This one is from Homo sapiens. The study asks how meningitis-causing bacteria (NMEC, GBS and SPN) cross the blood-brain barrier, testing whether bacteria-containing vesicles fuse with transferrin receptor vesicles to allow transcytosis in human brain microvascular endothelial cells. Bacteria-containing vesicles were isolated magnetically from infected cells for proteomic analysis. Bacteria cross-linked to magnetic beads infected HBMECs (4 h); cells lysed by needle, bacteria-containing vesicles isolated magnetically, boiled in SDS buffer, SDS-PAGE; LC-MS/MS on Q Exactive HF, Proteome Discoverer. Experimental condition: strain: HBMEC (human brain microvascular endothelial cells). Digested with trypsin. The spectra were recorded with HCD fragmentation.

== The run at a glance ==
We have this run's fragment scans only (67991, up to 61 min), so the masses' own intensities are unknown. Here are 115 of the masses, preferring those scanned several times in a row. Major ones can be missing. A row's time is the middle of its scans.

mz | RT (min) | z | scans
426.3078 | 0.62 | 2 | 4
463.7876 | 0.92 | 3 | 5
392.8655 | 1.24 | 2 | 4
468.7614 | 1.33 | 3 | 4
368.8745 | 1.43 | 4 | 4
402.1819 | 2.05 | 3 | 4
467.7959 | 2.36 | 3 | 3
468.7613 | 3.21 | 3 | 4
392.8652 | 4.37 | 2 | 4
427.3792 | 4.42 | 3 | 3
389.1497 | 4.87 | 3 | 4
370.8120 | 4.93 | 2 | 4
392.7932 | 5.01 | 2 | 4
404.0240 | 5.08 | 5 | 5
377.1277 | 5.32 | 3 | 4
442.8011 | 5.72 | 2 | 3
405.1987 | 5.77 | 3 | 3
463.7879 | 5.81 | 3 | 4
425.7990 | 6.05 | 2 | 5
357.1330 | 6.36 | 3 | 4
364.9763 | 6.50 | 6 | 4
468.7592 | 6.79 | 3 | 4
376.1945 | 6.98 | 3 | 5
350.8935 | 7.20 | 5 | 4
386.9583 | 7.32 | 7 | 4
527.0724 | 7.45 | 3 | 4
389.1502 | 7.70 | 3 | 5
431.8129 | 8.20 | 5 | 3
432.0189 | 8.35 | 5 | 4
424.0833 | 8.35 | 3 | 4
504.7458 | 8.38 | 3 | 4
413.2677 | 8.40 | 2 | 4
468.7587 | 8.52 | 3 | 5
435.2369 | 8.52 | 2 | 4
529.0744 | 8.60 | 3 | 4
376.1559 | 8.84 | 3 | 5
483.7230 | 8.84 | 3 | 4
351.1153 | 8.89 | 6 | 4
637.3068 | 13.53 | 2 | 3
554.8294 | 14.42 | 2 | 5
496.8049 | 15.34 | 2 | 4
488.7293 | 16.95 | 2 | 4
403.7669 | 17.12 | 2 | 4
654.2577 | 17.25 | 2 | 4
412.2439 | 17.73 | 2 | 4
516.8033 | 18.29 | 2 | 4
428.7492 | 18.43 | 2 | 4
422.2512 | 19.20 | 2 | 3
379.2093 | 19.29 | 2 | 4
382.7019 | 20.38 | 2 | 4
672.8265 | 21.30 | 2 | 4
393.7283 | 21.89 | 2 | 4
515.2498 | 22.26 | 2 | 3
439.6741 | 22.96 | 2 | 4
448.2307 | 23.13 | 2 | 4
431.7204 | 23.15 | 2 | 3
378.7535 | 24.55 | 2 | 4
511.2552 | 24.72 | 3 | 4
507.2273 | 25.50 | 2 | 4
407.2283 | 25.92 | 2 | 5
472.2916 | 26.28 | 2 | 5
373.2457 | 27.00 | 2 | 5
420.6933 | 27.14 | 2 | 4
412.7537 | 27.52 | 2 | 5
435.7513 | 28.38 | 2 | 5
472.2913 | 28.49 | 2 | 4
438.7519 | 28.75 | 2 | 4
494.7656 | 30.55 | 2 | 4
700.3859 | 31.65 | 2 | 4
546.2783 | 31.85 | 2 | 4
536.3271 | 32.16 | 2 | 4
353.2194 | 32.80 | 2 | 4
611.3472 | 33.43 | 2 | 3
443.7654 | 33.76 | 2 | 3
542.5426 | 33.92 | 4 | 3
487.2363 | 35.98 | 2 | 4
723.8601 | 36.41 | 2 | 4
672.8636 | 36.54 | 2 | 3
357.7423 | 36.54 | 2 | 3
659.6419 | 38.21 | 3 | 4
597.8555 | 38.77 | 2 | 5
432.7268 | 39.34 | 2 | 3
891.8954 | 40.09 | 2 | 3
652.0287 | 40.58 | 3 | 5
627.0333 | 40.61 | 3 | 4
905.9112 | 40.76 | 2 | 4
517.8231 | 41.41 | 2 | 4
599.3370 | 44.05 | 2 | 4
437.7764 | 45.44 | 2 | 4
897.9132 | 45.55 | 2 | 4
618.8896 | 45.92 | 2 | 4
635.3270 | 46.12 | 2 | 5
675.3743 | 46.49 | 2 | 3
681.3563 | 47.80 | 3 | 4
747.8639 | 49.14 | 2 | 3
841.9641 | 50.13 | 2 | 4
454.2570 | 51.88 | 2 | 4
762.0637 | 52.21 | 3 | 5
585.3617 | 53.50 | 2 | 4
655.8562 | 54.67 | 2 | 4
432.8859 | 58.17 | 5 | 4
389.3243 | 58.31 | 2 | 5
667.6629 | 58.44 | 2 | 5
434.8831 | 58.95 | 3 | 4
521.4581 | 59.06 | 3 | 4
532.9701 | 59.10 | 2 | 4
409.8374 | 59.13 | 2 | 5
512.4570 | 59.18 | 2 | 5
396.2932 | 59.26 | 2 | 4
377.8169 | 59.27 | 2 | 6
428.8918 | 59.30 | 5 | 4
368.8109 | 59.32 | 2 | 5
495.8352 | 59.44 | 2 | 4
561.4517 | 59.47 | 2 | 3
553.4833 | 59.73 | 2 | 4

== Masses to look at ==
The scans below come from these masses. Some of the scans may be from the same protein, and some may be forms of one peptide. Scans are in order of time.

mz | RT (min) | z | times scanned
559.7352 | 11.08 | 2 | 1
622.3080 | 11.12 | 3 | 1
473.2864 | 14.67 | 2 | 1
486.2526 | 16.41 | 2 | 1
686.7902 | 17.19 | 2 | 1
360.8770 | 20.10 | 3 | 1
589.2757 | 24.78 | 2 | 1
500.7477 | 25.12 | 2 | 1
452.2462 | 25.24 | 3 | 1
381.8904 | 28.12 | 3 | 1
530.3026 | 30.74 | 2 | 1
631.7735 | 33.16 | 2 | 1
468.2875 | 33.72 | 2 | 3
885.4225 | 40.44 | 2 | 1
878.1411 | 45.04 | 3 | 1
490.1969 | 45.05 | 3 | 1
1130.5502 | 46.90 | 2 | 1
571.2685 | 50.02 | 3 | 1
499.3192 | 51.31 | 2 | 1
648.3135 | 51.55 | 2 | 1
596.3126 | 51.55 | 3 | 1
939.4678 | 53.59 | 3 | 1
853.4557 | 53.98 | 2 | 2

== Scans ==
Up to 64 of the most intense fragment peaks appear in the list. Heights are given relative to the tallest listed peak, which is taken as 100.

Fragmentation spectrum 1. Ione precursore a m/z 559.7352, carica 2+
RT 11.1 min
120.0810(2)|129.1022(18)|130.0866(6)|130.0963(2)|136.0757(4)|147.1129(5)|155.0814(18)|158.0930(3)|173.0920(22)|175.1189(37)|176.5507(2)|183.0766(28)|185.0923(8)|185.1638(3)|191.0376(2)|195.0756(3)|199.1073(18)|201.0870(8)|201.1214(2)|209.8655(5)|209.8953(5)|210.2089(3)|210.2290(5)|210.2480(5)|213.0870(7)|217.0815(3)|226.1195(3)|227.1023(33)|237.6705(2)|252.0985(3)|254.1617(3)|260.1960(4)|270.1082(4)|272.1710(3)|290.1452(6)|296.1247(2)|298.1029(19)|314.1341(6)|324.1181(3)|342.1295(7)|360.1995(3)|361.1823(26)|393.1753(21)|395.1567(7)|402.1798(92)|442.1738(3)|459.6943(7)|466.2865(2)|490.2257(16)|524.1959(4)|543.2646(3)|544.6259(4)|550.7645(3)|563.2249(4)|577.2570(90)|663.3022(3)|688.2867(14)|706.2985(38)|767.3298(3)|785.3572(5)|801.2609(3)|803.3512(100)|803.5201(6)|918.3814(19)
Matched peaks: 175.1189 -> y1, 290.1452 -> y2, 361.1823 -> y3, 490.2257 -> y4, 577.2570 -> y5, 706.2985 -> y6, 803.3512 -> y7, 402.1798 -> y7++, 918.3814 -> y8, 459.6943 -> y8++, 201.0870 -> b2, 158.0930 -> y1-NH3, 688.2867 -> y6-H2O, 393.1753 -> y7-H2O++, 183.0766 -> b2-H2O, 298.1029 -> b3-H2O, 395.1567 -> b4-H2O, 524.1959 -> b5-H2O, 173.0920 -> a2, 185.0923 -> internal DP-CO, 199.1073 -> internal PE-CO, 213.0870 -> internal DP, 217.0815 -> internal ES, 227.1023 -> internal PE, 296.1247 -> internal PES-H2O, 314.1341 -> internal PES, 324.1181 -> internal DPE-H2O, 342.1295 -> internal DPE
First choice: EADPESEADR
How sure: 99%
Source protein: Golgi integral membrane protein 4 (GOLIM4, O00461)

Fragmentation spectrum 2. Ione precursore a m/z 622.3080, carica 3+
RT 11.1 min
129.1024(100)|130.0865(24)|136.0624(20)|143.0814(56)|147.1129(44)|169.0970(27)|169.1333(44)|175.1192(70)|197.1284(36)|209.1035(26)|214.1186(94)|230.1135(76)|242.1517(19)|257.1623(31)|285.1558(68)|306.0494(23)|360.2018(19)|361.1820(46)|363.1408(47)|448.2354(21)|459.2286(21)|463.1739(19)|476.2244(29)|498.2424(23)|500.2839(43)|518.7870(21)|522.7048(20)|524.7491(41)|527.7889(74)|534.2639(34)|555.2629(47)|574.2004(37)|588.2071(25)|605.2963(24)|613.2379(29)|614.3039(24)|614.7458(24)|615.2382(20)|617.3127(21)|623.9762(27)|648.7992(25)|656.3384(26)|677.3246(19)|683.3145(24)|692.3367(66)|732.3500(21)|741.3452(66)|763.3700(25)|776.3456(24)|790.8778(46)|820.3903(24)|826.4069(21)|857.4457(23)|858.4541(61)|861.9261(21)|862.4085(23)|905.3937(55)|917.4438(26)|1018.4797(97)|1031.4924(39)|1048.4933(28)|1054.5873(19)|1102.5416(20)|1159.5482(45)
Matched peaks: 175.1192 -> y1, 360.2018 -> y4, 534.2639 -> y6, 692.3367 -> y8, 820.3903 -> y10, 917.4438 -> y11, 459.2286 -> y11++, 1031.4924 -> y13, 1159.5482 -> y15, 648.7992 -> y16++, 677.3246 -> y17++, 741.3452 -> y19++, 790.8778 -> y20++, 826.4069 -> y21++, 861.9261 -> y22++, 143.0814 -> b2, 214.1186 -> b3, 285.1558 -> b4, 1102.5416 -> b15, 732.3500 -> y19-H2O++, 257.1623 -> a4, 230.1135 -> internal AAS, 242.1517 -> internal AAV
First choice: AAAAVGAGHGAGGPGAASSSGGAR
How sure: 99%
Source protein: Solute carrier family 35 member E1 (SLC35E1, Q96K37)

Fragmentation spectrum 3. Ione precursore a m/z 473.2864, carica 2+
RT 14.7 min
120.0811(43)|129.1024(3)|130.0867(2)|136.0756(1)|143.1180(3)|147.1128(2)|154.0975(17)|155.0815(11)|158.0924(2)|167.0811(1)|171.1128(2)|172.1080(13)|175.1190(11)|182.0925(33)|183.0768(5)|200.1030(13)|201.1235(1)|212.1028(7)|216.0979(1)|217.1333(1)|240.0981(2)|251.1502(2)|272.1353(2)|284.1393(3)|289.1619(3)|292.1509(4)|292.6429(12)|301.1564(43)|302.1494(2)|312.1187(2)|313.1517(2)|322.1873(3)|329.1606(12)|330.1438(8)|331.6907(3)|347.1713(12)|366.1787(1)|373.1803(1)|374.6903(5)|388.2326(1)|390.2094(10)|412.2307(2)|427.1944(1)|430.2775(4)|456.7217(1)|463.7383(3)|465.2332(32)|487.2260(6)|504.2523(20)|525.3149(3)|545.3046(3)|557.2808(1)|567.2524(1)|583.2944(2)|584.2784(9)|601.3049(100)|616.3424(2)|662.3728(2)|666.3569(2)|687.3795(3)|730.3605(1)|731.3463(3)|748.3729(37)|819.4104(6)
Matched peaks: 147.1128 -> y1, 412.2307 -> y4, 525.3149 -> y5, 662.3728 -> y6, 331.6907 -> y6++, 388.2326 -> y7++, 171.1128 -> b2, 129.1024 -> y1-H2O, 130.0867 -> y1-NH3, 201.1235 -> y2-NH3, 143.1180 -> a2
First choice: GILHIGHAK
How sure: 80%
Source protein: Glutamine--tRNA ligase (QARS1, P47897), if the peptide is right

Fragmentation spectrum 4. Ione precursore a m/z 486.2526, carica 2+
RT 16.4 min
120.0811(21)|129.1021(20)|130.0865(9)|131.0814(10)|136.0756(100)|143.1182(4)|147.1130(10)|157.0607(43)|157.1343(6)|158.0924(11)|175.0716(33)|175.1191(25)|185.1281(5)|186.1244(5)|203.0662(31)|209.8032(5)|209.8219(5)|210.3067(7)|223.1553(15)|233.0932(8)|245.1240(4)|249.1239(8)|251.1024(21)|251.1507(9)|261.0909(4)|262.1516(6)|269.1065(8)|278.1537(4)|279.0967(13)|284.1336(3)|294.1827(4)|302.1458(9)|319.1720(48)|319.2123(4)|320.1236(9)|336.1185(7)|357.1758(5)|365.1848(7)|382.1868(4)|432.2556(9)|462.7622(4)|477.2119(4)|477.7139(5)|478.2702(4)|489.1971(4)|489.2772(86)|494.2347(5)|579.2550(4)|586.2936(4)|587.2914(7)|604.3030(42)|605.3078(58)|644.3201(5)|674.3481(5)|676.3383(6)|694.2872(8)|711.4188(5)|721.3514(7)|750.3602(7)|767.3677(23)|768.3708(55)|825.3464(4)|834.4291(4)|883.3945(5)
Matched peaks: 147.1130 -> y1, 278.1537 -> y2, 365.1848 -> y3, 478.2702 -> y4, 721.3514 -> y6, 834.4291 -> y7, 251.1507 -> b2, 494.2347 -> b4, 129.1021 -> y1-H2O, 130.0865 -> y1-NH3, 477.2119 -> b4-NH3, 676.3383 -> b6-H2O, 223.1553 -> a2
First choice: HINELSMK
How sure: 90%
Source protein: TBC1 domain family member 15 (TBC1D15, Q8TC07)
Probable second peptide in the scan: SDYDGIGSR, charge 2, m/z 485.22; its peaks: 175.1191 -> y1, 203.0662 -> b2, 262.1516 -> y2, 319.1720 -> y3, 432.2556 -> y4, 489.2772 -> y5, 604.3030 -> y6, 767.3677 -> y7

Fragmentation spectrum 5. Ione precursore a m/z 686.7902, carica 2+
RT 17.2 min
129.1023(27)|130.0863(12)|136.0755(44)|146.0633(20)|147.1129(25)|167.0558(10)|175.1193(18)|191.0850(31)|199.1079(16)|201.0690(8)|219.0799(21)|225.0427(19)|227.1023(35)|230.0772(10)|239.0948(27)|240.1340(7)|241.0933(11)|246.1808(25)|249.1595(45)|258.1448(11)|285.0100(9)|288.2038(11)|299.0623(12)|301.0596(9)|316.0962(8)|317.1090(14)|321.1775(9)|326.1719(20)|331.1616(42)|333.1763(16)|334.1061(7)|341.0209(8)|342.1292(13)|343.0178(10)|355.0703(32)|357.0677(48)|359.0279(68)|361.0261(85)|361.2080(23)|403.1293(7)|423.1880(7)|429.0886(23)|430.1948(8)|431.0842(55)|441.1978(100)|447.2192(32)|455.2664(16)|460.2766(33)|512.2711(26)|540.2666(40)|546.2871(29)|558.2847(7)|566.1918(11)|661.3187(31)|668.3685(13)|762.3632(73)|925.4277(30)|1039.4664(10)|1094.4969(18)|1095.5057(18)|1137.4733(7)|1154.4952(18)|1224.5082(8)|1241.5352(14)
Matched peaks: 147.1129 -> y1, 333.1763 -> y3, 447.2192 -> y4, 546.2871 -> y5, 661.3187 -> y6, 331.1616 -> y6++, 762.3632 -> y7, 925.4277 -> y8, 1039.4664 -> y9, 1154.4952 -> y10, 1241.5352 -> y11, 219.0799 -> b2, 334.1061 -> b3, 129.1023 -> y1-H2O, 130.0863 -> y1-NH3, 258.1448 -> y2-H2O, 430.1948 -> y4-NH3, 1137.4733 -> y10-NH3, 1224.5082 -> y11-NH3, 201.0690 -> b2-H2O, 316.0962 -> b3-H2O, 191.0850 -> a2, 317.1090 -> internal SDN, 136.0755 -> imm. Y
First choice: MSDNYTDVNGEK
How sure: 99%
Source protein: Dysferlin (DYSF, O75923)

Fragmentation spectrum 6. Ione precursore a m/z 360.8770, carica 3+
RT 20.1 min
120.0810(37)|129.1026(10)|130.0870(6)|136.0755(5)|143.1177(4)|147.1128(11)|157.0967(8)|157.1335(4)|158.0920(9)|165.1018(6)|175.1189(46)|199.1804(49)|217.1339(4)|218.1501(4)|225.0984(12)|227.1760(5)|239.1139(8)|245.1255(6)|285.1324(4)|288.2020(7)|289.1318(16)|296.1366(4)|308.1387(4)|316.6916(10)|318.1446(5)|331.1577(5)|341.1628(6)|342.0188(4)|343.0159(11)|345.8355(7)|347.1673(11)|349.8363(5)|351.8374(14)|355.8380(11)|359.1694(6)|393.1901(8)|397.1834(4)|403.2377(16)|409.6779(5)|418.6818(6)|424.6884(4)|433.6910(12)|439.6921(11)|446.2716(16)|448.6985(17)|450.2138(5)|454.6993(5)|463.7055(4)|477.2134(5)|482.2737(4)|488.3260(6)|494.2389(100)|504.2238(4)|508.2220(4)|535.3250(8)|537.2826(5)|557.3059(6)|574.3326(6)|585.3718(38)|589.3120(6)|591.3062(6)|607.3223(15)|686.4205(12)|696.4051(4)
Matched peaks: 175.1189 -> y1, 288.2020 -> y2, 585.3718 -> y5, 686.4205 -> y6, 158.0920 -> y1-NH3, 403.2377 -> y7-H2O++, 482.2737 -> y9-H2O++, 143.1177 -> a2, 296.1366 -> internal ASH, 397.1834 -> internal ASHT
First choice: VASHTPSLLR
How sure: 99%
Source protein: BH3-interacting domain death agonist (BID, P55957)

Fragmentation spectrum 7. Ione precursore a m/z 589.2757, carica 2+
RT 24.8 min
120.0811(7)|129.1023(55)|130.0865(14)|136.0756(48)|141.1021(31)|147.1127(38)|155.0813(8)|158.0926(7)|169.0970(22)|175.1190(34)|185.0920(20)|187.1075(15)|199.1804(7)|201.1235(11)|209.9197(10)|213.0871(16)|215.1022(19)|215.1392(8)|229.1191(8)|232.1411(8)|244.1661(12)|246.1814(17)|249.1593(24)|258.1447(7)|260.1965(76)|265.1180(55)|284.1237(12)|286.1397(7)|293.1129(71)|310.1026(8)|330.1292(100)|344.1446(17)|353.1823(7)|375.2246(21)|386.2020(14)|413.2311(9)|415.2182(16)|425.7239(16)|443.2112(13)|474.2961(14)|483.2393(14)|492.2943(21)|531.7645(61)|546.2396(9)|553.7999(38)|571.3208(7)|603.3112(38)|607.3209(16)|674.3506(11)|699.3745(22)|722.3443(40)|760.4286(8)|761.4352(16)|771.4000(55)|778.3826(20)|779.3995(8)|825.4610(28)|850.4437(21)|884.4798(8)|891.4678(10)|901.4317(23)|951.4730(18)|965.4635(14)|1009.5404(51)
Matched peaks: 175.1190 -> y1, 232.1411 -> y2, 492.2943 -> y4, 607.3209 -> y5, 722.3443 -> y6, 850.4437 -> y7, 425.7239 -> y7++, 965.4635 -> y8, 483.2393 -> y8++, 531.7645 -> y9++, 213.0871 -> b2, 158.0926 -> y1-NH3, 310.1026 -> b3-H2O, 185.0920 -> a2, 120.0811 -> imm. F
First choice: DPDKDDFLGR
How sure: 90%
Source protein: Extended synaptotagmin-1 (ESYT1, Q9BSJ8)

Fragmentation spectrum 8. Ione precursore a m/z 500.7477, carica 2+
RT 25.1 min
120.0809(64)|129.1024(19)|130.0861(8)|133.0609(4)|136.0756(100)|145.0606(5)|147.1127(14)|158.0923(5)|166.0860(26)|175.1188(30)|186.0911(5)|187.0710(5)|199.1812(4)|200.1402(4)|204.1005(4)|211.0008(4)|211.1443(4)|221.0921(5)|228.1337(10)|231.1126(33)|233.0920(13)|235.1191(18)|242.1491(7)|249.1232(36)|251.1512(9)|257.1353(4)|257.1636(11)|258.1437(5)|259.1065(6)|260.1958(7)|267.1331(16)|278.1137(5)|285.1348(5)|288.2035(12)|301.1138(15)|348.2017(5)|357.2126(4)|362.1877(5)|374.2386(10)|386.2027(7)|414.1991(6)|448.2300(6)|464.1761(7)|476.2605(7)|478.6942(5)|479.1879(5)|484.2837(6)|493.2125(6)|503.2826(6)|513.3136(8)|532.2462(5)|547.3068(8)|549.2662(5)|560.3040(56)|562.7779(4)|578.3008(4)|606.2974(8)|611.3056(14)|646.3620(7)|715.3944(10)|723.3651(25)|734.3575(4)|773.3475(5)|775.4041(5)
Matched peaks: 147.1127 -> y1, 260.1958 -> y2, 374.2386 -> y3, 503.2826 -> y4, 560.3040 -> y5, 723.3651 -> y6, 362.1877 -> y6++, 129.1024 -> y1-H2O, 130.0861 -> y1-NH3, 357.2126 -> y3-NH3, 259.1065 -> b2-H2O, 479.1879 -> b4-H2O, 249.1232 -> a2, 187.0710 -> internal GE, 200.1402 -> internal NI-CO, 221.0921 -> internal YG, 228.1337 -> internal NI, 301.1138 -> internal GEN, 414.1991 -> internal GENI, 464.1761 -> internal YGEN, 120.0809 -> imm. F, 136.0756 -> imm. Y
First choice: EFYGENIK isolated at M+1
How sure: 90%

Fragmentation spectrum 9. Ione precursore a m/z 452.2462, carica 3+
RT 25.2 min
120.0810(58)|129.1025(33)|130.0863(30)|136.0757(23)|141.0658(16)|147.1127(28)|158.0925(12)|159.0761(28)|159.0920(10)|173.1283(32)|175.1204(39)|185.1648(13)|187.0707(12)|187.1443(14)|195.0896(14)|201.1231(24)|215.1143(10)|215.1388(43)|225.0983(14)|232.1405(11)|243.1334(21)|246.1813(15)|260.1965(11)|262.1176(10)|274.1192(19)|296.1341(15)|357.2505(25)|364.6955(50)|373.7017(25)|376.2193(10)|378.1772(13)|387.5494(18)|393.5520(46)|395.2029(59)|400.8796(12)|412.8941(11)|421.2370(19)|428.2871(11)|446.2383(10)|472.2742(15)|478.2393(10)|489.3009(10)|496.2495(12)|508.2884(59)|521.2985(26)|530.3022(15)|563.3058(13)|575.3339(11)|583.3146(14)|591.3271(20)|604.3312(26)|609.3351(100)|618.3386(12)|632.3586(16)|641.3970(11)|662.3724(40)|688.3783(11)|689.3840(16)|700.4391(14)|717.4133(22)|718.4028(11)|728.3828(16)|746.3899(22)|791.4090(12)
Matched peaks: 175.1204 -> y1, 232.1405 -> y2, 395.2029 -> y3, 508.2884 -> y4, 530.3022 -> y9++, 159.0761 -> b2, 296.1341 -> b3, 496.2495 -> b5, 609.3351 -> b6, 746.3899 -> b7, 373.7017 -> b7++, 158.0925 -> y1-NH3, 215.1143 -> y2-NH3, 378.1772 -> y3-NH3, 421.2370 -> y7-H2O++, 521.2985 -> y9-H2O++, 618.3386 -> y11-H2O++, 141.0658 -> b2-H2O, 478.2393 -> b5-H2O, 591.3271 -> b6-H2O, 728.3828 -> b7-H2O, 364.6955 -> b7-H2O++, 718.4028 -> a7, 446.2383 -> p-H2O+++, 173.1283 -> internal SL-CO, 187.1443 -> internal TL-CO, 195.0896 -> internal GH, 201.1231 -> internal SL, 215.1388 -> internal TL, 225.0983 -> internal HS, 136.0757 -> imm. Y
First choice: TGHSLLHTLYGR
How sure: 99%
Source protein: Succinate dehydrogenase [ubiquinone] flavoprotein subunit, mitochondrial (SDHA, P31040)

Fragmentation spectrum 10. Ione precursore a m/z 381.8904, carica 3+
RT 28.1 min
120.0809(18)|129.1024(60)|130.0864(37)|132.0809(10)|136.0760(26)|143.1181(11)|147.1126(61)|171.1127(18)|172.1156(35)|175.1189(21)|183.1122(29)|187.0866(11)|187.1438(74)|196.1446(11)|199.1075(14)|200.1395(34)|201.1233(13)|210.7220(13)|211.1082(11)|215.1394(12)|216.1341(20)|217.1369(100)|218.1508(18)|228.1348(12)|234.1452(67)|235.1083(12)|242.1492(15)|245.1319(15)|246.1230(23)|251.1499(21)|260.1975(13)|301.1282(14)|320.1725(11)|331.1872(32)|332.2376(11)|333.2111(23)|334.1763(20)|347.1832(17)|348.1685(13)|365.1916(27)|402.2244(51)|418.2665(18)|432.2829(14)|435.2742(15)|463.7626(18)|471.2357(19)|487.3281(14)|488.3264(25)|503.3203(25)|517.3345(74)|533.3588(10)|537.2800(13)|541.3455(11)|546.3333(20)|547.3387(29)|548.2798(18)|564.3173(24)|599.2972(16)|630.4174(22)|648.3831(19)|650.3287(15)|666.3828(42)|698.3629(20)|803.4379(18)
Matched peaks: 147.1126 -> y1, 234.1452 -> y2, 333.2111 -> y3, 432.2829 -> y4, 503.3203 -> y5, 666.3828 -> y6, 803.4379 -> y7, 402.2244 -> y7++, 228.1348 -> b2, 129.1024 -> y1-H2O, 130.0864 -> y1-NH3, 216.1341 -> y2-H2O, 211.1082 -> b2-NH3, 200.1395 -> a2, 334.1763 -> internal YAV, 365.1916 -> internal NLH, 471.2357 -> internal HYAV, 136.0760 -> imm. Y
First choice: LNLHYAVVSK
How sure: 99%
Source protein: Glutamine--tRNA ligase (QARS1, P47897)

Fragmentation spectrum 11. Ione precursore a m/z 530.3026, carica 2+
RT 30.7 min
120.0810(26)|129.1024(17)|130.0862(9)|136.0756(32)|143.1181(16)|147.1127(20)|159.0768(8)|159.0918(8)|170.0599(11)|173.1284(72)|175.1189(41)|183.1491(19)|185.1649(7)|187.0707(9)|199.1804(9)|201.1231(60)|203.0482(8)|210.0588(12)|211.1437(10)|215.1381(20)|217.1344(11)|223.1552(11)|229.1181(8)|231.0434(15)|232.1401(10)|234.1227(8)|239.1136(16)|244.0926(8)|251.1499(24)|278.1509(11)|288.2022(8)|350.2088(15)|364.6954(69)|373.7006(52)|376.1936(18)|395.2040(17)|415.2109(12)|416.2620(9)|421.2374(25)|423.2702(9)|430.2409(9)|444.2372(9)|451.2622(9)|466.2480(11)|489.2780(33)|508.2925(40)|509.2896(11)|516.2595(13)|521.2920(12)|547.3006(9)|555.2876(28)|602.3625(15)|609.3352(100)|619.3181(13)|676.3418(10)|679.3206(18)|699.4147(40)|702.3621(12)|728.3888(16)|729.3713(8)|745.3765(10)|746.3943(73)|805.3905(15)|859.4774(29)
Against scan 9, the neutral mass is about 295.13 Da lighter. Shared peaks include scan 9's y1, y2, y3 and y4. Moved by the same mass: scan 9's b5 to 201.1231 (b2 here), b7 to 451.2622 (b4 here).
Matched peaks: 175.1189 -> y1, 232.1401 -> y2, 395.2040 -> y3, 508.2925 -> y4, 609.3352 -> y5, 746.3943 -> y6, 373.7006 -> y6++, 859.4774 -> y7, 430.2409 -> y7++, 201.1231 -> b2, 451.2622 -> b4, 728.3888 -> y6-H2O, 729.3713 -> y6-NH3, 364.6954 -> y6-H2O++, 421.2374 -> y7-H2O++, 217.1344 -> b4-H2O++, 173.1284 -> a2, 423.2702 -> a4, 521.2920 -> p-H2O++, 215.1381 -> internal TL, 223.1552 -> internal LH-CO, 239.1136 -> internal HT, 251.1499 -> internal LH, 136.0756 -> imm. Y
First choice: SLLHTLYGR
How sure: 99%
Source protein: Succinate dehydrogenase [ubiquinone] flavoprotein subunit, mitochondrial (SDHA, P31040)

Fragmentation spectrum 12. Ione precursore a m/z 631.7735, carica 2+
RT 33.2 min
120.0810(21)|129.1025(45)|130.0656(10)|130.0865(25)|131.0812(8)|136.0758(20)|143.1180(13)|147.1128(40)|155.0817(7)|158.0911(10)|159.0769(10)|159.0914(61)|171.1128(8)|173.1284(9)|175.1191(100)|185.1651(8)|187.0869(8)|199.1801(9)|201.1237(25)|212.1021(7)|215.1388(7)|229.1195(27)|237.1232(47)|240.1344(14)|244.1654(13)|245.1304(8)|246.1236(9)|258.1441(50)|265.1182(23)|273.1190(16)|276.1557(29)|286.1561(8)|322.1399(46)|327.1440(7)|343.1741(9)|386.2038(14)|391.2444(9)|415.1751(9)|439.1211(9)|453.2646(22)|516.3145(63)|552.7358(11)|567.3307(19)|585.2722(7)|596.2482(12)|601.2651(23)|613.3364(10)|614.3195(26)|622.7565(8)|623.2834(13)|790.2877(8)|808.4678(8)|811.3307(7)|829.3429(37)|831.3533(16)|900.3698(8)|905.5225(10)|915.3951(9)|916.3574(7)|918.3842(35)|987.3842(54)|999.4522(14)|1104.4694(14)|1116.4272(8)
Matched peaks: 147.1128 -> y1, 276.1557 -> y2, 831.3533 -> y7, 918.3842 -> y8, 1104.4694 -> y9, 552.7358 -> y9++, 596.2482 -> y10++, 159.0769 -> b2, 987.3842 -> b9, 1116.4272 -> b10, 129.1025 -> y1-H2O, 130.0865 -> y1-NH3, 258.1441 -> y2-H2O, 900.3698 -> y8-H2O, 327.1440 -> b3-H2O, 131.0812 -> a2, 159.0914 -> imm. W
First choice: ASWSSLSMDEK, carrying a sodium ion in place of a proton (+21.982 Da) at an undetermined site
How sure: 90%
Source protein: Cytochrome c oxidase subunit 4 isoform 1, mitochondrial (COX4I1, P13073)

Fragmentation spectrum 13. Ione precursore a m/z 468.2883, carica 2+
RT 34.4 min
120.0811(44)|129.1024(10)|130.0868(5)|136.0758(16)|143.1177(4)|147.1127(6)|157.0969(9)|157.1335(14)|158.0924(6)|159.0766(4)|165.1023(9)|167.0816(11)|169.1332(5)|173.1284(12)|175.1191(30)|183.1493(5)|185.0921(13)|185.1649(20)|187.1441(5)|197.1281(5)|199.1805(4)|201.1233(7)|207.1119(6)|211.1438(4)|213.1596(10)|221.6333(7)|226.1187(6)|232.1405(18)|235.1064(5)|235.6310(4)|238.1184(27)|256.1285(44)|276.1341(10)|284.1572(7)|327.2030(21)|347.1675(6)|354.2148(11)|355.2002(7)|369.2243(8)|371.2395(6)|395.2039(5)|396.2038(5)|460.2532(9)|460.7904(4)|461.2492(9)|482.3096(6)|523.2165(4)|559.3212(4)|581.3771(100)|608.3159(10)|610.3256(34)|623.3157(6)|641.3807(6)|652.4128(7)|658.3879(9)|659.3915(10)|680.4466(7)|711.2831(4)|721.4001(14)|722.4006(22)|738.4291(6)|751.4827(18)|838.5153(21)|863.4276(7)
Matched peaks: 175.1191 -> y1, 371.2395 -> y3, 581.3771 -> y5, 680.4466 -> y6, 751.4827 -> y7, 838.5153 -> y8, 185.0921 -> b2, 256.1285 -> b3, 355.2002 -> b4, 158.0924 -> y1-NH3, 354.2148 -> y3-NH3, 167.0816 -> b2-H2O, 238.1184 -> b3-H2O, 157.0969 -> a2, 327.2030 -> a4, 159.0766 -> internal SA, 169.1332 -> internal VP-CO, 183.1493 -> internal PL-CO, 197.1281 -> internal VP, 211.1438 -> internal PL
First choice: PSAVPLPVR
How sure: 99%
Source protein: Small ribosomal subunit protein mS35 (MRPS35, P82673)

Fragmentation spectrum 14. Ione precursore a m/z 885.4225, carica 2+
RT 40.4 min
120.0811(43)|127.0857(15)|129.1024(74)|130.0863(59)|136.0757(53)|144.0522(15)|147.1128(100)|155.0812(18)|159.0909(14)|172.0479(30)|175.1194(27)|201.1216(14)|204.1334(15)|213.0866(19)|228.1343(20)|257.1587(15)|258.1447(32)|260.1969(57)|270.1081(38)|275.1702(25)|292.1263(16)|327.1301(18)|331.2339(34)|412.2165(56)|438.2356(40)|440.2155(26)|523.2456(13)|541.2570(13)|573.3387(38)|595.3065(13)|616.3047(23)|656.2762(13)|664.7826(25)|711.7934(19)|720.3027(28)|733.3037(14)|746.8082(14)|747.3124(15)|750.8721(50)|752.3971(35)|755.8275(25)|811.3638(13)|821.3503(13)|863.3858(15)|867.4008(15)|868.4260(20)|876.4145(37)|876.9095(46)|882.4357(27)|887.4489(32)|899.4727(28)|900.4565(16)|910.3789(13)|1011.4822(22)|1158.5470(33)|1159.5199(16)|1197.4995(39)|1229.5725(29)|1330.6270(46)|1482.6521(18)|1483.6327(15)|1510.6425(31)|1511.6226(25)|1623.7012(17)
Matched peaks: 147.1128 -> y1, 260.1969 -> y2, 331.2339 -> y3, 573.3387 -> y5, 1011.4822 -> y9, 1158.5470 -> y10, 1229.5725 -> y11, 1330.6270 -> y12, 750.8721 -> y14++, 155.0812 -> b2, 270.1081 -> b3, 327.1301 -> b4, 440.2155 -> b5, 541.2570 -> b6, 910.3789 -> b9, 1197.4995 -> b12, 1510.6425 -> b15, 1623.7012 -> b16, 129.1024 -> y1-H2O, 130.0863 -> y1-NH3, 523.2456 -> b6-H2O, 127.0857 -> a2, 412.2165 -> a5, 1482.6521 -> a15, 876.4145 -> p-H2O++, 876.9095 -> p-NH3++, 213.0866 -> internal PD, 120.0811 -> imm. F
First choice: GPDGLTAFEATDNQAIK and a sodium ion in place of a proton (+21.982 Da), position not fixed by the fragments
How sure: 85%
Source protein: Myotrophin (MTPN, P58546)

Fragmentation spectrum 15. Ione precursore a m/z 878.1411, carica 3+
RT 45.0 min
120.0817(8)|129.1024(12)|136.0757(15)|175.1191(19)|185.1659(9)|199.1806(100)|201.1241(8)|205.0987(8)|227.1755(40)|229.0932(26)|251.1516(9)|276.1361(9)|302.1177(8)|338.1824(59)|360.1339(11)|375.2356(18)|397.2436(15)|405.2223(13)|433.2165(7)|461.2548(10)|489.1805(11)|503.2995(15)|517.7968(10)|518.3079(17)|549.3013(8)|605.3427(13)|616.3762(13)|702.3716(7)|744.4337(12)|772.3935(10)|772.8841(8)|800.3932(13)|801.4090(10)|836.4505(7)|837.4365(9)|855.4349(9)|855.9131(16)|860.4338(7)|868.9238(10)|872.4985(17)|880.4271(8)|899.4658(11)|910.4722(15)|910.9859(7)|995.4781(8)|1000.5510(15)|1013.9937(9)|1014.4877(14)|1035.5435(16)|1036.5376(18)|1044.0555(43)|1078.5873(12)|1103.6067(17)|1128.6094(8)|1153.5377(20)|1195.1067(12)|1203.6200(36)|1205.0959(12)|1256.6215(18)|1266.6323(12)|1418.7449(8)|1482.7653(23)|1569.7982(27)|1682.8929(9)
Matched peaks: 175.1191 -> y1, 375.2356 -> y3, 503.2995 -> y4, 616.3762 -> y5, 744.4337 -> y6, 872.4985 -> y7, 1000.5510 -> y8, 1128.6094 -> y9, 1482.7653 -> y12, 1569.7982 -> y13, 1682.8929 -> y14, 910.4722 -> y15++, 1044.0555 -> y18++, 1203.6200 -> y21++, 227.1755 -> b2, 1035.5435 -> y18-NH3++, 1195.1067 -> y21-NH3++, 397.2436 -> b4-H2O, 199.1806 -> a2, 201.1241 -> internal IS, 251.1516 -> internal IH, 338.1824 -> internal HLS, 405.2223 -> internal PGIH, 518.3079 -> internal PGIHL, 605.3427 -> internal PGIHLS
First choice: LISTMPGIHLSPEQQQQQLQSLR
How sure: 99%
Source protein: Mediator of RNA polymerase II transcription subunit 9 (MED9, Q9NWA0)

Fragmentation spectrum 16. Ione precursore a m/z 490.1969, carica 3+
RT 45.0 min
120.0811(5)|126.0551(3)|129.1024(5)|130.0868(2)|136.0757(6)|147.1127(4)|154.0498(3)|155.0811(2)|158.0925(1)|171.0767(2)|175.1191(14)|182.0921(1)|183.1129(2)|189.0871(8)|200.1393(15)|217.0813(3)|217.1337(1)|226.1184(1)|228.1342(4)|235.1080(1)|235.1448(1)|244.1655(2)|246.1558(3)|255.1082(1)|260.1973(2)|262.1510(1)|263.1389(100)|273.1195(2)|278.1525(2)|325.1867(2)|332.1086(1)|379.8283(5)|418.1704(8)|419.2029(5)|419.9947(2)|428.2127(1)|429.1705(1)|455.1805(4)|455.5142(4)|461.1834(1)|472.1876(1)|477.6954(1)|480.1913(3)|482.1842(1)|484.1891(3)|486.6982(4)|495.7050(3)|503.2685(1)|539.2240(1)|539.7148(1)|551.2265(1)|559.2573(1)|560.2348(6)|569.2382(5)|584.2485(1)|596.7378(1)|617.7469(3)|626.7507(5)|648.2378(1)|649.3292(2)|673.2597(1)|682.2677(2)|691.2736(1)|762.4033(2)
Matched peaks: none made
First choice: unknown

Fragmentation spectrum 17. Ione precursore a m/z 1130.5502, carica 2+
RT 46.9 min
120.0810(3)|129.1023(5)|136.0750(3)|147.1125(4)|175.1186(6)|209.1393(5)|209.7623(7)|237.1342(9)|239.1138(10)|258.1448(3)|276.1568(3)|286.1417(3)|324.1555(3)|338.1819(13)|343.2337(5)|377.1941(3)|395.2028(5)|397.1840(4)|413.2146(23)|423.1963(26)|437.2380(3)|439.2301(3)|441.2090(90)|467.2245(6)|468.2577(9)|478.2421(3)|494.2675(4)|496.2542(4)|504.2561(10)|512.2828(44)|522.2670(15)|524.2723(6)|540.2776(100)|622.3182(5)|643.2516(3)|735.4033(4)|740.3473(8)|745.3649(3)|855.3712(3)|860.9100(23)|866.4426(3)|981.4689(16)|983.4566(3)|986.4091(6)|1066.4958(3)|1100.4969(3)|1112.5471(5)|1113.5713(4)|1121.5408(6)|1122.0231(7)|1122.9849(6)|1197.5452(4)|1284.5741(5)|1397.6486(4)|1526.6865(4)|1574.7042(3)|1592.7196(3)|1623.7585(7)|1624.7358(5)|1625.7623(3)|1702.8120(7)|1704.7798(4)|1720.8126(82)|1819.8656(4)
Matched peaks: 147.1125 -> y1, 276.1568 -> y2, 524.2723 -> y4, 740.3473 -> y6, 855.3712 -> y7, 986.4091 -> y8, 1284.5741 -> y11, 1397.6486 -> y12, 1526.6865 -> y13, 1623.7585 -> y14, 1720.8126 -> y15, 860.9100 -> y15++, 1819.8656 -> y16, 441.2090 -> b4, 540.2776 -> b5, 129.1023 -> y1-H2O, 258.1448 -> y2-H2O, 1702.8120 -> y15-H2O, 286.1417 -> b3-H2O, 423.1963 -> b4-H2O, 522.2670 -> b5-H2O, 413.2146 -> a4, 512.2828 -> a5, 1121.5408 -> p-H2O++, 1122.0231 -> p-NH3++, 209.1393 -> internal HV-CO, 237.1342 -> internal HV, 239.1138 -> internal TH, 324.1555 -> internal PPE, 338.1819 -> internal THV, 437.2380 -> internal PPEL, 439.2301 -> internal TTHV, 622.3182 -> internal PPELGQ, 120.0810 -> imm. F
First choice: TTTHVPPELGQIMDSETFEK
How sure: 99%
Source protein: CAAX prenyl protease 1 homolog (ZMPSTE24, O75844)

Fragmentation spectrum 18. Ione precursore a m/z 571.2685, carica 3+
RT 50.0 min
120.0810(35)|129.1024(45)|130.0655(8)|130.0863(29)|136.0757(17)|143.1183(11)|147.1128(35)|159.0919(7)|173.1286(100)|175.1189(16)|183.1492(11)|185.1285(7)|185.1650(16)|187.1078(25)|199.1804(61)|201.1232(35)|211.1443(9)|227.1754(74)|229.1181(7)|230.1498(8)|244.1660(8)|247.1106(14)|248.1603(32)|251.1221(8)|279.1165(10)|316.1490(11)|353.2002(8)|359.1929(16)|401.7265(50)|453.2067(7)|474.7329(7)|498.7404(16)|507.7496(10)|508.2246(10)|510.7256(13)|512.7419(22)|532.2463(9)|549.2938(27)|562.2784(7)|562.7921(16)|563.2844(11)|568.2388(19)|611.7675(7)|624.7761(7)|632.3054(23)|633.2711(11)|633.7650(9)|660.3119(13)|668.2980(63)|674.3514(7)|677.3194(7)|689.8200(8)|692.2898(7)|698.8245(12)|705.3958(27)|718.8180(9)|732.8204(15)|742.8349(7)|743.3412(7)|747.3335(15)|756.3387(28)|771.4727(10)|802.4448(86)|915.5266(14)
Matched peaks: 147.1128 -> y1, 248.1603 -> y2, 698.8245 -> y12++, 756.3387 -> y13++, 201.1232 -> b2, 316.1490 -> b3, 129.1024 -> y1-H2O, 130.0863 -> y1-NH3, 230.1498 -> y2-H2O, 359.1929 -> y3-H2O, 633.2711 -> y11-H2O++, 633.7650 -> y11-NH3++, 689.8200 -> y12-H2O++, 747.3335 -> y13-H2O++, 173.1286 -> a2, 120.0810 -> imm. F
First choice: SLDIQVPNFPADETK with a calcium ion in place of two protons (+37.947 Da) (unlocalised)
How sure: 35%
Source protein: Glutamine--tRNA ligase (QARS1, P47897), if the peptide is right

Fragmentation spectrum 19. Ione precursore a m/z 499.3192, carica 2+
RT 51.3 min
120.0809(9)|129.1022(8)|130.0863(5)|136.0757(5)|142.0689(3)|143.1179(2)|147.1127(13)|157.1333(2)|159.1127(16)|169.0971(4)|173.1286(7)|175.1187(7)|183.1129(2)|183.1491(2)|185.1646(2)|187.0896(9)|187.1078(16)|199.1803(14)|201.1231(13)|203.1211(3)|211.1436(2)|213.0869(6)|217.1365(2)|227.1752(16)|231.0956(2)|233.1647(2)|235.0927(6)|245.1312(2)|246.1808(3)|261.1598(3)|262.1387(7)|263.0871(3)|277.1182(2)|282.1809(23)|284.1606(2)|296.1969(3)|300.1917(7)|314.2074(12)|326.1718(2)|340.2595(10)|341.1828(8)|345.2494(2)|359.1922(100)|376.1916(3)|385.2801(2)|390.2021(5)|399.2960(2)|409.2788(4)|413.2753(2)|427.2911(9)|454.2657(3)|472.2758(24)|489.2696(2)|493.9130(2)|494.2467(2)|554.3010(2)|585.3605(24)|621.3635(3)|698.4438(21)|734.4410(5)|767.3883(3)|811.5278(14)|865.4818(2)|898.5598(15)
Matched peaks: 147.1127 -> y1, 262.1387 -> y2, 359.1922 -> y3, 472.2758 -> y4, 585.3605 -> y5, 698.4438 -> y6, 811.5278 -> y7, 898.5598 -> y8, 187.1078 -> b2, 300.1917 -> b3, 413.2753 -> b4, 129.1022 -> y1-H2O, 130.0863 -> y1-NH3, 341.1828 -> y3-H2O, 454.2657 -> y4-H2O, 169.0971 -> b2-H2O, 282.1809 -> b3-H2O, 159.1127 -> a2, 385.2801 -> a4, 173.1286 -> internal SL-CO, 183.1129 -> internal SL-H2O, 183.1491 -> internal LP-CO, 199.1803 -> internal LL-CO, 201.1231 -> internal SL, 211.1436 -> internal LP, 213.0869 -> internal PD, 227.1752 -> internal LL, 296.1969 -> internal SLL-H2O, 314.2074 -> internal SLL, 326.1718 -> internal LPD, 340.2595 -> internal LLL, 427.2911 -> internal SLLL
First choice: VSLLLLPDK
How sure: 99%
Source protein: Extended synaptotagmin-1 (ESYT1, Q9BSJ8)

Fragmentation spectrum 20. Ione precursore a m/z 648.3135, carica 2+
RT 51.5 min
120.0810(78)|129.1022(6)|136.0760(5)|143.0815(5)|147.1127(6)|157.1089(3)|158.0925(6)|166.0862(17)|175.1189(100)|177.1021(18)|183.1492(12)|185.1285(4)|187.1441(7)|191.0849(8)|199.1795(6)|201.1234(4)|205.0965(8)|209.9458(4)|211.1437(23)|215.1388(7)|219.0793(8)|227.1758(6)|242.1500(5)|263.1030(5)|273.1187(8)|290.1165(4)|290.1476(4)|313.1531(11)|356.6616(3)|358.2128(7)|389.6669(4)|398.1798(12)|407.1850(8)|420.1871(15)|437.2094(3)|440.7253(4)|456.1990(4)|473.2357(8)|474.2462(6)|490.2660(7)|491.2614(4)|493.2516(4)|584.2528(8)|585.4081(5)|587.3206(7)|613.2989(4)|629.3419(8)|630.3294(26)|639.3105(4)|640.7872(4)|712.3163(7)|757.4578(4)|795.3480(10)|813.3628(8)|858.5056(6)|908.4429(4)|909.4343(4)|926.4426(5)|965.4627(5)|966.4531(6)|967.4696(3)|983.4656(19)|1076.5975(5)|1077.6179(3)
Matched peaks: 166.0862 -> y1, 313.1531 -> y2, 456.1990 -> b4, 584.2528 -> b5, 712.3163 -> b6, 356.6616 -> b6++, 813.3628 -> b7, 407.1850 -> b7++, 926.4426 -> b8, 983.4656 -> b9, 795.3480 -> b7-H2O, 398.1798 -> b7-H2O++, 908.4429 -> b8-H2O, 965.4627 -> b9-H2O, 639.3105 -> p-H2O++, 120.0810 -> imm. F
First choice: HGFNQQTLGFF
How sure: 99%
Source protein: CAAX prenyl protease 1 homolog (ZMPSTE24, O75844)

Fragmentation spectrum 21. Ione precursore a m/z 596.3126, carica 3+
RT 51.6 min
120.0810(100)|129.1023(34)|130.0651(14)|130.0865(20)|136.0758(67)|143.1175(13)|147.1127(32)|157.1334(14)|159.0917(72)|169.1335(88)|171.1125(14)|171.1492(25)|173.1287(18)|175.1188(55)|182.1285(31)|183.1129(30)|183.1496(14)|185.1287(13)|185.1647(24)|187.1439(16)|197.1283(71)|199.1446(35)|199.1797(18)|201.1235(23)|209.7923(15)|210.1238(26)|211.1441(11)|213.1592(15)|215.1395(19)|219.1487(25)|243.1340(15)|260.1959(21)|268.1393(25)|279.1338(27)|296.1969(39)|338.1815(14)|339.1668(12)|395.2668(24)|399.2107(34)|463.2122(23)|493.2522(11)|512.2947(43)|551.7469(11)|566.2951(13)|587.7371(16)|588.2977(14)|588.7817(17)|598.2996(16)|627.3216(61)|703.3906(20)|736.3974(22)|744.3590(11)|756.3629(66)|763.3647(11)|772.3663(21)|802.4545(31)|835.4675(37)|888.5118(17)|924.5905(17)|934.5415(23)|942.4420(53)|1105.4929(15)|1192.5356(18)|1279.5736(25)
Matched peaks: 175.1188 -> y1, 399.2107 -> y3, 512.2947 -> y4, 627.3216 -> y5, 756.3629 -> y6, 942.4420 -> y7, 1192.5356 -> y9, 1279.5736 -> y10, 197.1283 -> b2, 296.1969 -> b3, 395.2668 -> b4, 463.2122 -> y7-NH3++, 169.1335 -> a2, 171.1492 -> internal VV-CO, 173.1287 -> internal LS-CO, 183.1129 -> internal LS-H2O, 185.1647 -> internal VL-CO, 199.1446 -> internal VV, 201.1235 -> internal LS, 213.1592 -> internal VL, 338.1815 -> internal ISH, 136.0758 -> imm. Y, 159.0917 -> imm. W
First choice: PVVVLSSYWEDISHR
How sure: 99%
Source protein: Dysferlin (DYSF, O75923)

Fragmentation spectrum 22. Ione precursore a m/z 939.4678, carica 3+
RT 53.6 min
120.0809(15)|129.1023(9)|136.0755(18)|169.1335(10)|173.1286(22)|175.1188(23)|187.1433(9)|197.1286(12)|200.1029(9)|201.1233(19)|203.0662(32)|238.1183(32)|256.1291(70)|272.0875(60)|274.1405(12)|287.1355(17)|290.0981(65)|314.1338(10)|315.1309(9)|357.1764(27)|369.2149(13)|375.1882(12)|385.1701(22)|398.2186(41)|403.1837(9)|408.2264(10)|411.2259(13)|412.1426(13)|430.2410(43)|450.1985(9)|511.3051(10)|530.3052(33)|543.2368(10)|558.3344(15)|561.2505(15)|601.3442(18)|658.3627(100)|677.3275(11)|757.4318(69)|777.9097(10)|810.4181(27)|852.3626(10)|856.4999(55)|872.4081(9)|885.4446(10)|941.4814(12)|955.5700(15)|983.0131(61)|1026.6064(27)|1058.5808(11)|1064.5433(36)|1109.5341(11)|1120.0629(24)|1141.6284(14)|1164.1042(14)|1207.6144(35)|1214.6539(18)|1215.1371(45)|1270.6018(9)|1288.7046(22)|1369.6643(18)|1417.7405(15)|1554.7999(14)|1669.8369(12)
Matched peaks: 175.1188 -> y1, 530.3052 -> y6, 601.3442 -> y7, 658.3627 -> y8, 757.4318 -> y9, 856.4999 -> y10, 955.5700 -> y11, 1026.6064 -> y12, 1141.6284 -> y13, 1288.7046 -> y14, 1417.7405 -> y15, 1554.7999 -> y16, 777.9097 -> y16++, 1669.8369 -> y17, 983.0131 -> y20++, 1064.5433 -> y21++, 1164.1042 -> y23++, 1207.6144 -> y24++, 203.0662 -> b2, 290.0981 -> b3, 403.1837 -> b4, 561.2505 -> b6, 1120.0629 -> y22-NH3++, 272.0875 -> b3-H2O, 385.1701 -> b4-H2O, 543.2368 -> b6-H2O, 375.1882 -> a4, 169.1335 -> internal PV-CO, 173.1286 -> internal SI-CO, 197.1286 -> internal PV, 200.1029 -> internal AQ, 201.1233 -> internal SI, 287.1355 -> internal SAQ, 411.2259 -> internal PVVD, 450.1985 -> internal SAQY, 677.3275 -> internal PVVDHE, 120.0809 -> imm. F, 136.0755 -> imm. Y
First choice: SDSISAQYPVVDHEFDAVVVGAGGAGLR
How sure: 99%
Source protein: Succinate dehydrogenase [ubiquinone] flavoprotein subunit, mitochondrial (SDHA, P31040)

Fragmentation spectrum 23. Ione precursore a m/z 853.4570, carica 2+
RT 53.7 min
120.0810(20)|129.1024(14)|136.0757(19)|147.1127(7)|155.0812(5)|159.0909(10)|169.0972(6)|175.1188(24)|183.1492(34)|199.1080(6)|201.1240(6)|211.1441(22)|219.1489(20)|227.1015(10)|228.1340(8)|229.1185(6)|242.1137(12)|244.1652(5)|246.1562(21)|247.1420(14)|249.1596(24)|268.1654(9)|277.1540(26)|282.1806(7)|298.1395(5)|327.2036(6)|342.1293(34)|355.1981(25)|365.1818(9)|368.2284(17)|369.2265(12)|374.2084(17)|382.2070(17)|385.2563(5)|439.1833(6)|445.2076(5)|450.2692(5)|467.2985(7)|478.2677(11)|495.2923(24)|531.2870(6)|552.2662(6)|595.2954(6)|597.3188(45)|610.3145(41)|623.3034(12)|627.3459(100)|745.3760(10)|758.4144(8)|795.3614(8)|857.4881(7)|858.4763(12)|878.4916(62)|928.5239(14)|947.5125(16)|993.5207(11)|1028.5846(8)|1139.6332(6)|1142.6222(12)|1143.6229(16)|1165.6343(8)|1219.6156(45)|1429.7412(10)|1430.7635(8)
Matched peaks: 175.1188 -> y1, 369.2265 -> y3, 597.3188 -> y5, 878.4916 -> y8, 993.5207 -> y9, 1219.6156 -> y11, 610.3145 -> y11++, 1429.7412 -> y13, 277.1540 -> b2, 374.2084 -> b3, 249.1596 -> a2, 282.1806 -> internal PAI, 342.1293 -> internal PED, 439.1833 -> internal PEDP, 552.2662 -> internal PLPED, 623.3034 -> internal PEDPAI, 136.0757 -> imm. Y
First choice: IYPLPEDPAIPMPPR
How sure: 99%
Source protein: Dysferlin (DYSF, O75923)

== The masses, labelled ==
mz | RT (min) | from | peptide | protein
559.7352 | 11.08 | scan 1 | EADPESEADR | GOLIM4
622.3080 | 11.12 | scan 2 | AAAAVGAGHGAGGPGAASSSGGAR | SLC35E1
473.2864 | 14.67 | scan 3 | GILHIGHAK (uncertain) | QARS1, if the peptide is right
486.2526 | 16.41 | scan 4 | HINELSMK | TBC1D15
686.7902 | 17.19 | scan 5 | MSDNYTDVNGEK | DYSF
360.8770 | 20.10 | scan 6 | VASHTPSLLR | BID
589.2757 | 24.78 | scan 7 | DPDKDDFLGR | ESYT1
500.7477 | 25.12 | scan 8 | EFYGENIK isolated at M+1 | -
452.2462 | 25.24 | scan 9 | TGHSLLHTLYGR | SDHA
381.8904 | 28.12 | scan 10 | LNLHYAVVSK | QARS1
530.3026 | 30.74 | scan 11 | SLLHTLYGR | SDHA
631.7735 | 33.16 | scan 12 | ASWSSLSMDEK with a sodium ion in place of a proton (+21.982 Da) (unlocalised) | COX4I1
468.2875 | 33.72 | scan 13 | PSAVPLPVR | MRPS35
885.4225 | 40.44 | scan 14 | GPDGLTAFEATDNQAIK + a sodium ion in place of a proton (+21.982 Da) (site open) | MTPN
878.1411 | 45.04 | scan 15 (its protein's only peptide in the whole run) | LISTMPGIHLSPEQQQQQLQSLR | MED9 (rests on one peptide)
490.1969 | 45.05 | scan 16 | no label | -
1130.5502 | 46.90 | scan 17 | TTTHVPPELGQIMDSETFEK | ZMPSTE24
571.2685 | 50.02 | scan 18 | SLDIQVPNFPADETK and a calcium ion in place of two protons (+37.947 Da), position not fixed by the fragments (only a guess) | QARS1, if the peptide is right
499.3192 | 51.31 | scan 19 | VSLLLLPDK | ESYT1
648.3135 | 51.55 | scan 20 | HGFNQQTLGFF | ZMPSTE24
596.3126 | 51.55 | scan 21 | PVVVLSSYWEDISHR | DYSF
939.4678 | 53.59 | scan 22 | SDSISAQYPVVDHEFDAVVVGAGGAGLR | SDHA
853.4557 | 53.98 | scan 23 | IYPLPEDPAIPMPPR | DYSF

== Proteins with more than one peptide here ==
- Scans 5, 21 and 23: 3 peptides of Dysferlin (DYSF, O75923). These scans cover residues 657-671, 968-979 and 1551-1565 of its 2080 residues.
- Scans 7 and 19: 2 peptides of Extended synaptotagmin-1 (ESYT1, Q9BSJ8). These scans cover residues 406-415 and 1010-1018 of its 1104 residues.
- Scans 9, 11 and 22: 3 peptides of Succinate dehydrogenase [ubiquinone] flavoprotein subunit, mitochondrial (SDHA, P31040). These scans cover residues 48-75 and 196-207 of its 664 residues.
- Scans 17 and 20: 2 peptides of CAAX prenyl protease 1 homolog (ZMPSTE24, O75844). These scans cover residues 47-66 and 153-163 of its 475 residues.